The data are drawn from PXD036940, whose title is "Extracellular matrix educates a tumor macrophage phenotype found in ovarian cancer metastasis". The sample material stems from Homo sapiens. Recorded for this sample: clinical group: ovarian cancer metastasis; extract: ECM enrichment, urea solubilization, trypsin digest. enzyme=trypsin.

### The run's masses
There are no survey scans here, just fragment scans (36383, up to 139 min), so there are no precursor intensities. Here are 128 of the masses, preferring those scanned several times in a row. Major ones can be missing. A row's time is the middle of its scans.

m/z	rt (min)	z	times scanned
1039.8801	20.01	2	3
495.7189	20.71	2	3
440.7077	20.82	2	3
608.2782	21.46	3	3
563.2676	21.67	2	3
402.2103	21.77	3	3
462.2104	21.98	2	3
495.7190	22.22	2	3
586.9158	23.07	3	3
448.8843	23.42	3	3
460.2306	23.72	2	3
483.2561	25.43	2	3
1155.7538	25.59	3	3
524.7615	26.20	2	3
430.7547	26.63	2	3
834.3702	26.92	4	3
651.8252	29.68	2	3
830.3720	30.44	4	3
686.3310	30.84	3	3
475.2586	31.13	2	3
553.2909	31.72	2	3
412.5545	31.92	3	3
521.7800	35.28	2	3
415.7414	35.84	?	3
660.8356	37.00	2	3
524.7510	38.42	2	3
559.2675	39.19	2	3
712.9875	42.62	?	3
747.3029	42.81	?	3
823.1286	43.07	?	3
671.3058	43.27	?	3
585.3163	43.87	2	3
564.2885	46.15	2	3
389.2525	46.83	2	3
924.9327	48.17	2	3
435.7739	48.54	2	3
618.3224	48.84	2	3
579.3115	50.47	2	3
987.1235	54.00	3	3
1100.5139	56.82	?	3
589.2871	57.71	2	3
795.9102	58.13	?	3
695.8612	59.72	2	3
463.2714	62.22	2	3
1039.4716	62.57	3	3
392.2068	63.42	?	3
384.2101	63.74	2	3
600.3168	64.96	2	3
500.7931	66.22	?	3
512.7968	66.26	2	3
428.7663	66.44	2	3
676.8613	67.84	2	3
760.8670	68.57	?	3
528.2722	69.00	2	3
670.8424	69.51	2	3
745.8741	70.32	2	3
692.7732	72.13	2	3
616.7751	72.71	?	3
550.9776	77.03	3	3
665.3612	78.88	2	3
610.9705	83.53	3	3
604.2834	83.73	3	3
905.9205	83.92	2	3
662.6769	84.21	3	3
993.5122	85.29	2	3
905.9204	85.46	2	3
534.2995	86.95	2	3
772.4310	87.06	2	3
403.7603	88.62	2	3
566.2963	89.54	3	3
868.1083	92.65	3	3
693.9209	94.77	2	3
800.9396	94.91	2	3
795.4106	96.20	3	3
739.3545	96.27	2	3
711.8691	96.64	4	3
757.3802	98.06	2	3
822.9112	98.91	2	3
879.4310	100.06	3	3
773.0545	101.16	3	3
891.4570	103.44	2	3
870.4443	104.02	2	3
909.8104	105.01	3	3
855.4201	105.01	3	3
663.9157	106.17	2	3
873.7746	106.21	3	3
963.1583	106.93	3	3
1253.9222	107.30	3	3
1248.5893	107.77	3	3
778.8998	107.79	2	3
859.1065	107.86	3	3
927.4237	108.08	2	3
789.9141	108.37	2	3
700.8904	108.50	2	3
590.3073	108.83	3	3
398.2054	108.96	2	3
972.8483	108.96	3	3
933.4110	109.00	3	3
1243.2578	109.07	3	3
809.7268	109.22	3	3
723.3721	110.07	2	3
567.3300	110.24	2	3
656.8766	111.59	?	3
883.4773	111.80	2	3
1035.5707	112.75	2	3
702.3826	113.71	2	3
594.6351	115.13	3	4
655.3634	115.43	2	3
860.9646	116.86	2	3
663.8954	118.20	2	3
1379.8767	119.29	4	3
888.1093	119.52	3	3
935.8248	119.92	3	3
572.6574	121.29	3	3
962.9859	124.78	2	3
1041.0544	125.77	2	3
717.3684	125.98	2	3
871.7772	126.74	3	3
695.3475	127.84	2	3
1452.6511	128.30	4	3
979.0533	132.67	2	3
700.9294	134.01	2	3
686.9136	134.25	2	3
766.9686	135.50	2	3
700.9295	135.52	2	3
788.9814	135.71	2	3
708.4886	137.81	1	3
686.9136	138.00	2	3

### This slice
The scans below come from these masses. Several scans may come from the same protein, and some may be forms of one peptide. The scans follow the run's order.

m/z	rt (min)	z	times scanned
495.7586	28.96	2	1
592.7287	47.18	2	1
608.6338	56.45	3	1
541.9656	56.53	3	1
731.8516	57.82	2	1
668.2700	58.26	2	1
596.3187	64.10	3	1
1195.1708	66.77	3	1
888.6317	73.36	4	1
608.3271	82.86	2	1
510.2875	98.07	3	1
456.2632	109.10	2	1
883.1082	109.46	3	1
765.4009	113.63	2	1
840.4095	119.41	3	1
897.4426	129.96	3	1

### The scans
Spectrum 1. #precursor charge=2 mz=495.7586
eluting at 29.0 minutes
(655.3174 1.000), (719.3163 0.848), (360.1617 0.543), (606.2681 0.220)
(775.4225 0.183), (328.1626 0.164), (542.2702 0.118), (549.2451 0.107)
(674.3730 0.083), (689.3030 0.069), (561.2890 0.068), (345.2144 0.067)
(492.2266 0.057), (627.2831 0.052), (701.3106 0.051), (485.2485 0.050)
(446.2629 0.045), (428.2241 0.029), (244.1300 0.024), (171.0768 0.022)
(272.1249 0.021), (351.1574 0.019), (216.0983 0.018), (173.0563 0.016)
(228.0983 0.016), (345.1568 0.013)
Peptide: TNTLDTPTK
Estimated probability: 0.90
Runners-up: nothing close
Protein: Hydroxysteroid dehydrogenase-like protein 2 (HSDL2, Q6YN16)
Ions assigned: y7 (775.4225), y6 (674.3730), y5 (561.2890), y3 (345.2144), y4 (446.2629), b2 (216.0983)

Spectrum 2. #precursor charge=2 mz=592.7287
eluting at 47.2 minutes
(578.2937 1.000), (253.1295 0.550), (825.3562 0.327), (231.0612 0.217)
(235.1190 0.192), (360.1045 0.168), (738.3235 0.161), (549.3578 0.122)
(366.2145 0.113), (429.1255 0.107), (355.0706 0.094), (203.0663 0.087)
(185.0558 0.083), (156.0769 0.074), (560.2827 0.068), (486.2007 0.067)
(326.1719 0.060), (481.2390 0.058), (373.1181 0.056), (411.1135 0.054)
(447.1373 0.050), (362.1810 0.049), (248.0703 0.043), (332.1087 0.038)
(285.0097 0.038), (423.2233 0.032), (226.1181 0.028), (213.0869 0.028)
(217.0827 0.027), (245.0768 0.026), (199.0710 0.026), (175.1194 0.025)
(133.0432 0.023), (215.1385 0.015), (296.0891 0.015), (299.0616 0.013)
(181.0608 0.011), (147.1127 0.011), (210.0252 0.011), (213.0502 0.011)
Peptide: DDESC(cam)PDLPH
Estimated probability: 0.99
Runners-up: nothing close
Protein: Collagen alpha-1(XIV) chain (COL14A1, Q05707)
Ions assigned: y5 (578.2937), y2 (253.1295), y7 (825.3562), b2 (231.0612), y2-H2O (235.1190), b3 (360.1045), y6 (738.3235), y3 (366.2145), b4-H2O (429.1255), a2 (203.0663), y1 (156.0769), y5-H2O (560.2827), internal-C(cam)PDL (486.2007), internal-PDL (326.1719), y4 (481.2390), internal-C(cam)PD (373.1181), b4 (447.1373), internal-SC(cam) (248.0703), a3 (332.1087), internal-PDLP (423.2233), internal-PD (213.0869), internal-ES (217.0827), internal-DE (245.0768), internal-ES-H2O (199.0710), imm(C(cam)) (133.0432), b2-H2O (213.0502)

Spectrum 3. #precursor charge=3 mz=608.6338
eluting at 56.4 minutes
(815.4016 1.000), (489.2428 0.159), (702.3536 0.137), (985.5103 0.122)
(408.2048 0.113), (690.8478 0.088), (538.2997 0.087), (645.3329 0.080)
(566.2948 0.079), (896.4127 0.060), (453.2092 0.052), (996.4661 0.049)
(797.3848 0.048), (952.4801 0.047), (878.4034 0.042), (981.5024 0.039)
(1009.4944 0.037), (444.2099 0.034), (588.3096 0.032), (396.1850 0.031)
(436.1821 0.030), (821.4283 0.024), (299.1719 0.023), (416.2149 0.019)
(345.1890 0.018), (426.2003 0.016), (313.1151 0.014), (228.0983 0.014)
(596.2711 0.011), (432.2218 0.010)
Peptide: GDTGLP(ox)GPQGIP(ox)GGVGSP(ox)GR
Estimated probability: 0.70
Runners-up: nothing close
Protein: Collagen alpha-1(XIV) chain (COL14A1, Q05707), if the peptide is right
Ions assigned: y9 (815.4016), y5 (489.2428), y8 (702.3536), y11 (985.5103), y9^2+ (408.2048), y15^2+ (690.8478), y7 (645.3329), internal-P(ox)GPQGI (566.2948), b10 (896.4127), internal-P(ox)GPQG (453.2092), y9-H2O (797.3848), b10-H2O (878.4034), a11 (981.5024), b11 (1009.4944), b5 (444.2099), y6 (588.3096), internal-QGI (299.1719), a5 (416.2149), y3 (345.1890), b5-H2O (426.2003), b4-H2O (313.1151), internal-P(ox)GG (228.0983), b7-H2O (596.2711), y4 (432.2218)

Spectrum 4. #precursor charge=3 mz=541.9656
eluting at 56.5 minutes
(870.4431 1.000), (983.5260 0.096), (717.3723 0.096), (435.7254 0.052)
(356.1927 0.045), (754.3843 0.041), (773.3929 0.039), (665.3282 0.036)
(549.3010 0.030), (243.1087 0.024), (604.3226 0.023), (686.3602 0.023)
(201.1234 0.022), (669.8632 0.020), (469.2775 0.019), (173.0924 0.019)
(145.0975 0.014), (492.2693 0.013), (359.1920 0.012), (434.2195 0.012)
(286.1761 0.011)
Peptide: TAILNQIPSHSSSIR
Estimated probability: 0.99
Runners-up: nothing close
Protein: Collagen alpha-1(XIV) chain (COL14A1, Q05707)
Ions assigned: y8 (870.4431), y9 (983.5260), y8^2+ (435.7254), internal-LNQ (356.1927), y7 (773.3929), y5 (549.3010), internal-NQ (243.1087), y6 (686.3602), internal-SI (201.1234), y12^2+ (669.8632), internal-ILNQ (469.2775), b2 (173.0924), a2 (145.0975), y9^2+ (492.2693), b3 (286.1761)

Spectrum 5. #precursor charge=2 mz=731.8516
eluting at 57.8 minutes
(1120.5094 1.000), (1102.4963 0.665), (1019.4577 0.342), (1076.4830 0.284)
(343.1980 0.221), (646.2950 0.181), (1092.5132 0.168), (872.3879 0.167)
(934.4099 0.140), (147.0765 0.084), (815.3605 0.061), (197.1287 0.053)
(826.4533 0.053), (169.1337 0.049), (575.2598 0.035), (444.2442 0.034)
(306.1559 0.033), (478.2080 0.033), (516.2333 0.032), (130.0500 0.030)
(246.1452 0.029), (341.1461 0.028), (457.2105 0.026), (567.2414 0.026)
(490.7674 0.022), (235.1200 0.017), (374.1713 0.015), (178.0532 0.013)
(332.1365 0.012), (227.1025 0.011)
Peptide: APHPDQPEFTPVQ
Estimated probability: 0.99
Runners-up: nothing close
Protein: Collagen alpha-1(XIV) chain (COL14A1, Q05707)
Ions assigned: b10 (1120.5094), b10-H2O (1102.4963), b9 (1019.4577), y3 (343.1980), b6 (646.2950), a10 (1092.5132), b8 (872.3879), y1 (147.0765), internal-PV (197.1287), internal-PV-CO (169.1337), internal-PHPDQ (575.2598), y4 (444.2442), b3 (306.1559), internal-HPDQ (478.2080), y1-NH3 (130.0500), y2 (246.1452), internal-PDQ (341.1461), internal-PDQPE (567.2414), internal-PH (235.1200), internal-PEF (374.1713), internal-PE (227.1025)

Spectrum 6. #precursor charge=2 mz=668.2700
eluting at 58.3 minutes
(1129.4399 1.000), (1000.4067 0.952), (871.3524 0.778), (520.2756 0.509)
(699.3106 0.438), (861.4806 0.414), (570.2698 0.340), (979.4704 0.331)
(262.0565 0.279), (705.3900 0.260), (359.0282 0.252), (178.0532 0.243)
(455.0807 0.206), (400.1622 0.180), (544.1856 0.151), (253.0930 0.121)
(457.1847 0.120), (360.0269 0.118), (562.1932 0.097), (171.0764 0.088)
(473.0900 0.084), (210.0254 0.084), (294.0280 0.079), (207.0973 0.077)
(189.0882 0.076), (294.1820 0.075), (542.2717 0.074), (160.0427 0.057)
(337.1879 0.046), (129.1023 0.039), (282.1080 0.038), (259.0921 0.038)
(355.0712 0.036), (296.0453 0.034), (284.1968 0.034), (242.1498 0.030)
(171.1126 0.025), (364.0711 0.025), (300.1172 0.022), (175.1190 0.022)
Peptide: DHFGLEGDEEST
Estimated probability: 0.99
Runners-up: nothing close
Protein: Talin-1 (TLN1, Q9Y490)
Ions assigned: b10 (1129.4399), b9 (1000.4067), b8 (871.3524), b6 (699.3106), b5 (570.2698), b3 (400.1622), b2 (253.0930), b4 (457.1847), y5-H2O (562.1932), y2 (207.0973), y2-H2O (189.0882), a5 (542.2717), internal-EE (259.0921), internal-GL (171.1126)

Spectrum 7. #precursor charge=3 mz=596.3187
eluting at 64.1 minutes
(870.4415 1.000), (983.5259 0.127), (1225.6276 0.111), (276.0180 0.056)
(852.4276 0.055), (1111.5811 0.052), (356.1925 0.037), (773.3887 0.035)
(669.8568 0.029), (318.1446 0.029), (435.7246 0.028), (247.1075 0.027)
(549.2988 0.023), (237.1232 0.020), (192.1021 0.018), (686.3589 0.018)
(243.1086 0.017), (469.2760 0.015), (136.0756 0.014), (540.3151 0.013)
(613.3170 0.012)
Compared with scan 4, this peptide measures about 163.06 Da heavier. Shared peaks include that scan's y5, y6, y7, y8, y8^2+, y9 and y12^2+.
Peptide: YTAILNQIPSHSSSIR
Estimated probability: 0.99
Runners-up: nothing close
Protein: Collagen alpha-1(XIV) chain (COL14A1, Q05707)
Ions assigned: y8 (870.4415), y9 (983.5259), y11 (1225.6276), y8-H2O (852.4276), y10 (1111.5811), internal-LNQ (356.1925), y7 (773.3887), y12^2+ (669.8568), b3-H2O (318.1446), y8^2+ (435.7246), b2-H2O (247.1075), y5 (549.2988), a2 (237.1232), y6 (686.3589), internal-NQ (243.1086), internal-ILNQ (469.2760), imm(Y) (136.0756), y11^2+ (613.3170)

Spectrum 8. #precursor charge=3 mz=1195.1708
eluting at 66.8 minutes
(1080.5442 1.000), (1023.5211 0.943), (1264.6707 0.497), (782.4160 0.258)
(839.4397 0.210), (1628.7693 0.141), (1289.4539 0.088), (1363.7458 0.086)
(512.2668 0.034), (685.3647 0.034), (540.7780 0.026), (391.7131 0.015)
Peptide: DDESC(cam)PDLPHSC(cam)SC(cam)SETNEVALGP(ox)AGPP(ox)GGP(ox)GLR
Estimated probability: 0.35
Runners-up: nothing close
Protein: Collagen alpha-1(XIV) chain (COL14A1, Q05707), if the peptide is right
Ions assigned: y12 (1080.5442), y11 (1023.5211), y14 (1264.6707), y8 (782.4160), y9 (839.4397), y15 (1363.7458), y11^2+ (512.2668), y7 (685.3647), y12^2+ (540.7780), y8^2+ (391.7131)

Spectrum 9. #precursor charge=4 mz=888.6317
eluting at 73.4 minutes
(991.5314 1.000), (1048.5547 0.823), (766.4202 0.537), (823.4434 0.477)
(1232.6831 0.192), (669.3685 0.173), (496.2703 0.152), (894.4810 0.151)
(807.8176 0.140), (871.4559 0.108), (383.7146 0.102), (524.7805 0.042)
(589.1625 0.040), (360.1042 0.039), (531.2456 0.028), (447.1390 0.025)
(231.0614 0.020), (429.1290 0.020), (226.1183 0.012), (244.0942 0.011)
Peptide: DDESC(cam)PDLPHSC(cam)SC(cam)SETNEVALGPAGPP(ox)GGPGLR
Estimated probability: 0.20
Runners-up: DDESC(cam)PDLPHSC(cam)SC(cam)SETNEVALGPAGPPGGP(ox)GLR - 0.20
Protein: Collagen alpha-1(XIV) chain (COL14A1, Q05707), if the peptide is right
Ions assigned, taking the likeliest candidate: y11 (991.5314), y12 (1048.5547), y8 (766.4202), y9 (823.4434), y14 (1232.6831), y7 (669.3685), y11^2+ (496.2703), y10 (894.4810), y8^2+ (383.7146), y12^2+ (524.7805), b5-H2O (589.1625), b3 (360.1042), b4 (447.1390), b2 (231.0614), b4-H2O (429.1290), internal-GPA (226.1183), internal-NE (244.0942)

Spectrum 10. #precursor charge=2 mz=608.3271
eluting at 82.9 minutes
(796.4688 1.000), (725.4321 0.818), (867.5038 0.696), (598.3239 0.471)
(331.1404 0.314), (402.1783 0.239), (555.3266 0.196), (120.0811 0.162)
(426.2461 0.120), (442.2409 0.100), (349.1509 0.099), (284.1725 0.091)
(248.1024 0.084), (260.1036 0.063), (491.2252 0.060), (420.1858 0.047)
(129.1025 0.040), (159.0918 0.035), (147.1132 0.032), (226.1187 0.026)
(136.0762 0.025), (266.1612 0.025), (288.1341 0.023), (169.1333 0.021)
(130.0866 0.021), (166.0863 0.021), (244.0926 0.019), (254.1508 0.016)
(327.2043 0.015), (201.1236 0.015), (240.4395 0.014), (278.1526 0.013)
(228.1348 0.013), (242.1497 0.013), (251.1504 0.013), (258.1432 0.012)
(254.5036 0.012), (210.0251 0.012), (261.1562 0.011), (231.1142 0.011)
Peptide: (carb)-GFTAAGILSAHK
Estimated probability: 0.90
Runners-up: nothing close
Protein: Pyrroline-5-carboxylate reductase 2 (PYCR2, Q96C36)
Ions assigned: y8 (796.4688), y7 (725.4321), y9 (867.5038), b3-H2O (331.1404), b4-H2O (402.1783), y5 (555.3266), imm(F) (120.0811), y4 (442.2409), b3 (349.1509), y2 (284.1725), b2 (248.1024), b5 (491.2252), b4 (420.1858), y1-H2O (129.1025), y1 (147.1132), y2-H2O (266.1612), y1-NH3 (130.0866), internal-LS (201.1236), internal-AGI (242.1497)

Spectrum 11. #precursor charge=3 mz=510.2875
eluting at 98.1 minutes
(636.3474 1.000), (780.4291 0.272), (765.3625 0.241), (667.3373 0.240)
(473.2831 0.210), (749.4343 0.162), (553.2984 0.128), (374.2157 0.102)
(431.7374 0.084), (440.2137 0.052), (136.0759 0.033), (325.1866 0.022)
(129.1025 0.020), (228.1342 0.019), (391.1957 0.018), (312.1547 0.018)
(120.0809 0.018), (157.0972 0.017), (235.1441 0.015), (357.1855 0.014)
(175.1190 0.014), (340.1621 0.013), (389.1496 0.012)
Peptide: DPVQLNLLYVQAR
Estimated probability: 0.99
Runners-up: nothing close
Protein: Talin-1 (TLN1, Q9Y490) (or a close relative)
Ions assigned: y5 (636.3474), b7 (780.4291), b6 (667.3373), y4 (473.2831), y6 (749.4343), b5 (553.2984), y3 (374.2157), b4 (440.2137), imm(Y) (136.0759), internal-PVQ (325.1866), internal-VQ (228.1342), internal-YVQ (391.1957), b3 (312.1547), y3-NH3 (357.1855), y1 (175.1190)

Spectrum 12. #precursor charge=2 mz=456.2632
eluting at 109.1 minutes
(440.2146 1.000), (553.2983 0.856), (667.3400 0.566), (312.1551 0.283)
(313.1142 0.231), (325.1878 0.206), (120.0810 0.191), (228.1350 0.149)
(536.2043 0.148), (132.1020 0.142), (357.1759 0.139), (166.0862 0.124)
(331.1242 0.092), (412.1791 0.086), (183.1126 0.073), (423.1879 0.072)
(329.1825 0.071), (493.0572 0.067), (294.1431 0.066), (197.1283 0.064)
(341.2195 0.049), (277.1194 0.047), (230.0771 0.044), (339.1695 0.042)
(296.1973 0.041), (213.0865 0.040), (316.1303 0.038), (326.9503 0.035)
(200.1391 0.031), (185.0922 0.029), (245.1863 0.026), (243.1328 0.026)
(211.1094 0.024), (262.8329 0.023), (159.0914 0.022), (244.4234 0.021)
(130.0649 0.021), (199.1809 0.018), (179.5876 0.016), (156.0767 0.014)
Relative to scan 11, this peptide measures about 617.33 Da lighter. Shared peaks include scan 11's b3, b4, b5 and b6. Shifted by that mass: scan 11's y6 to 132.1020 (y1 here).
Peptide: DPVQLNLL
Estimated probability: 0.99
Runners-up: nothing close
Protein: Talin-1 (TLN1, Q9Y490) (or a close relative)
Ions assigned: b4 (440.2146), b5 (553.2983), b6 (667.3400), b3 (312.1551), internal-PVQ (325.1878), internal-VQ (228.1350), y1 (132.1020), b4-NH3 (423.1879), b3-H2O (294.1431), internal-PV (197.1283), y3-H2O (341.2195), b2 (213.0865), internal-VQ-CO (200.1391), a2 (185.0922), y2 (245.1863)

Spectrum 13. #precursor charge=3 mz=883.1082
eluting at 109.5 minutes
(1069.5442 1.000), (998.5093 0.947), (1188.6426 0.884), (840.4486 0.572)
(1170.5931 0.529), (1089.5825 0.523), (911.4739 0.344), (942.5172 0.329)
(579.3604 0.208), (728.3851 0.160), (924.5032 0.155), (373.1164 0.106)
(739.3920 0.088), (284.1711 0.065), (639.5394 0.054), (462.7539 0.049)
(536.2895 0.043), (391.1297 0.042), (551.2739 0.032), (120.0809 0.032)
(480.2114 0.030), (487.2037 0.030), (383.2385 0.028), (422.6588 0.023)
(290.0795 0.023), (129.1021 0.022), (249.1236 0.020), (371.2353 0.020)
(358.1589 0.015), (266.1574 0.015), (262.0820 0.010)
Peptide: KIEDELITFVC(cam)ETASATC(cam)PVVHK
Estimated probability: 0.99
Runners-up: nothing close
Protein: Collagen alpha-1(XIV) chain (COL14A1, Q05707)
Ions assigned: y10 (1069.5442), y9 (998.5093), b10 (1188.6426), y7 (840.4486), y11 (1170.5931), b9 (1089.5825), y8 (911.4739), b8 (942.5172), y5 (579.3604), b6 (728.3851), b8-H2O (924.5032), internal-C(cam)ET-H2O (373.1164), y6 (739.3920), y2 (284.1711), b8-H2O^2+ (462.7539), b9-H2O^2+ (536.2895), internal-C(cam)ET (391.1297), imm(F) (120.0809), internal-IEDE (487.2037), y3 (383.2385), internal-C(cam)E (290.0795), y1-H2O (129.1021), internal-TF (249.1236), b3 (371.2353), internal-IED (358.1589)

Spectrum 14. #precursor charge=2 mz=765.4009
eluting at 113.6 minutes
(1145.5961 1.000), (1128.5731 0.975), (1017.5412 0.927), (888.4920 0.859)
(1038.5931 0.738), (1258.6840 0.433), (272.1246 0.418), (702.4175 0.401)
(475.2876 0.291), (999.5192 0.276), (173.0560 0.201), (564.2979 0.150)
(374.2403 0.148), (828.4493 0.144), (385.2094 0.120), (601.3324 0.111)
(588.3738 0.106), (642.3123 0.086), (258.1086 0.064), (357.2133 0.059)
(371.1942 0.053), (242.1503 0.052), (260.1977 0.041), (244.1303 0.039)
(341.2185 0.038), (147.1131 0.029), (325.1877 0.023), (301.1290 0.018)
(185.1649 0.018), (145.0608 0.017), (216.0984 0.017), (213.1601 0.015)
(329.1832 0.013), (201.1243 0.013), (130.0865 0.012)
Peptide: (carb)-EVIQEWNLTNIK
Estimated probability: 0.90
Runners-up: nothing close
Protein: Talin-1 (TLN1, Q9Y490)
Ions assigned: y9 (1145.5961), y9-NH3 (1128.5731), y8 (1017.5412), y7 (888.4920), y10 (1258.6840), b2 (272.1246), y6 (702.4175), y4 (475.2876), y8-H2O (999.5192), b1 (173.0560), y9-H2O^2+ (564.2979), y3 (374.2403), b3 (385.2094), y5 (588.3738), b5 (642.3123), internal-QE (258.1086), a3 (357.2133), internal-IQE (371.1942), internal-IQ (242.1503), y2 (260.1977), a2 (244.1303), internal-VIQ (341.2185), y1 (147.1131), internal-WN (301.1290), internal-VI-CO (185.1649), a1 (145.0608), internal-TN (216.0984), internal-VI (213.1601), internal-NLT (329.1832), y1-NH3 (130.0865)

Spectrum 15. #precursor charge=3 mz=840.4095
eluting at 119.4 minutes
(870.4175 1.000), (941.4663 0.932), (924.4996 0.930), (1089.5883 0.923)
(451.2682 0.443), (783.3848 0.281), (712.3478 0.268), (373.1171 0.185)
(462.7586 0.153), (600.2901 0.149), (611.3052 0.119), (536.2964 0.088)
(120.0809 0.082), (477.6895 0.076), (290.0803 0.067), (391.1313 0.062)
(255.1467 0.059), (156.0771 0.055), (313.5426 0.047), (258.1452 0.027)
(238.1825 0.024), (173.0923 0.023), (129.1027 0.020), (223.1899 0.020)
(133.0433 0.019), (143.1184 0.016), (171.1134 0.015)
Relative to scan 13, this peptide measures about 128.10 Da lighter. Recurring here: that scan's b9. Shifted by that mass: that scan's y2 to 156.0771 (y1 here), y3 to 255.1467 (y2 here), y5 to 451.2682 (y4 here), y6 to 611.3052 (y5 here), y7 to 712.3478 (y6 here).
Peptide: KIEDELITFVC(cam)ETASATC(cam)PVVH
Estimated probability: 0.90
Runners-up: nothing close
Protein: Collagen alpha-1(XIV) chain (COL14A1, Q05707)
Ions assigned: y8 (870.4175), b8-H2O (924.4996), b9 (1089.5883), y4 (451.2682), y7 (783.3848), y6 (712.3478), internal-C(cam)ET-H2O (373.1171), b8-H2O^2+ (462.7586), y5 (611.3052), b9-H2O^2+ (536.2964), imm(F) (120.0809), internal-C(cam)E (290.0803), internal-C(cam)ET (391.1313), y2 (255.1467), y1 (156.0771), internal-TA (173.0923), imm(C(cam)) (133.0433)

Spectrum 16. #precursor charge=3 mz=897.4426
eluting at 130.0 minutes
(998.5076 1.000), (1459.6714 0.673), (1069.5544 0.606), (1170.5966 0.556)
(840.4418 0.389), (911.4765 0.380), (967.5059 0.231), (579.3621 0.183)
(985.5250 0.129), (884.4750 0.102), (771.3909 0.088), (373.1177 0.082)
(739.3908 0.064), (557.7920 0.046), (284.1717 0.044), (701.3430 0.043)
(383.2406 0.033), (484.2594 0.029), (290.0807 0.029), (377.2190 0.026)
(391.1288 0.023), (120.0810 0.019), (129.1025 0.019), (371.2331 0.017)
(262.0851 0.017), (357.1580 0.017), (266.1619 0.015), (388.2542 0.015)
Compared with scan 13, the neutral mass is about 43.00 Da heavier. Recurring here: that scan's y3, y5, y6, y7, y8, y9, y10 and y11. Shifted by that mass: scan 13's b6 to 771.3909, b8 to 985.5250.
Peptide: (carb)-KIEDELITFVC(cam)ETASATC(cam)PVVHK
Estimated probability: 0.85
Runners-up: nothing close
Protein: Collagen alpha-1(XIV) chain (COL14A1, Q05707)
Ions assigned: y9 (998.5076), y13 (1459.6714), y10 (1069.5544), y11 (1170.5966), y7 (840.4418), y8 (911.4765), b8-H2O (967.5059), y5 (579.3621), b8 (985.5250), b7 (884.4750), b6 (771.3909), internal-C(cam)ET-H2O (373.1177), y6 (739.3908), b9-H2O^2+ (557.7920), y2 (284.1717), y3 (383.2406), b8-H2O^2+ (484.2594), internal-C(cam)E (290.0807), internal-C(cam)ET (391.1288), imm(F) (120.0810), y1-H2O (129.1025), internal-TC(cam) (262.0851), internal-C(cam)PV (357.1580), y2-H2O (266.1619)

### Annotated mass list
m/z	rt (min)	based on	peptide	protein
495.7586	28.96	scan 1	TNTLDTPTK	HSDL2
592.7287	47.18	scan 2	DDESC(cam)PDLPH	COL14A1
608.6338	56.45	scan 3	GDTGLP(ox)GPQGIP(ox)GGVGSP(ox)GR (uncertain)	COL14A1, if the peptide is right
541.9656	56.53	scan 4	TAILNQIPSHSSSIR	COL14A1
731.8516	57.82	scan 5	APHPDQPEFTPVQ	COL14A1
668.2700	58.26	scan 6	DHFGLEGDEEST	TLN1
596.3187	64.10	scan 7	YTAILNQIPSHSSSIR	COL14A1
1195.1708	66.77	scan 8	DDESC(cam)PDLPHSC(cam)SC(cam)SETNEVALGP(ox)AGPP(ox)GGP(ox)GLR (only a guess)	COL14A1, if the peptide is right
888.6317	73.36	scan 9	DDESC(cam)PDLPHSC(cam)SC(cam)SETNEVALGPAGPP(ox)GGPGLR (only a guess)	COL14A1, if the peptide is right
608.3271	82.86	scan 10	(carb)-GFTAAGILSAHK	PYCR2
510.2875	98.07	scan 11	DPVQLNLLYVQAR	TLN1 (or a close relative)
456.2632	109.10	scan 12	DPVQLNLL	TLN1 (or a close relative)
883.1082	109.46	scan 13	KIEDELITFVC(cam)ETASATC(cam)PVVHK	COL14A1
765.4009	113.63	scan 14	(carb)-EVIQEWNLTNIK	TLN1
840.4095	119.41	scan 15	KIEDELITFVC(cam)ETASATC(cam)PVVH	COL14A1
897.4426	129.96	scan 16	(carb)-KIEDELITFVC(cam)ETASATC(cam)PVVHK	COL14A1

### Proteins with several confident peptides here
- Scans 2, 4, 5, 7, 13, 15 and 16: 6 peptides of Collagen alpha-1(XIV) chain (COL14A1, Q05707). These scans cover residues 1200-1222, 1440-1449, 1635-1650 and 1771-1783 of its 1796 residues. Scans 3, 8 and 9 may belong here too.
- Scans 6, 11, 12 and 14: 4 peptides of Talin-1 (TLN1, Q9Y490). These scans cover residues 208-220, 346-357 and 407-418 of its 2541 residues. 2 of the peptides could also come from a close relative.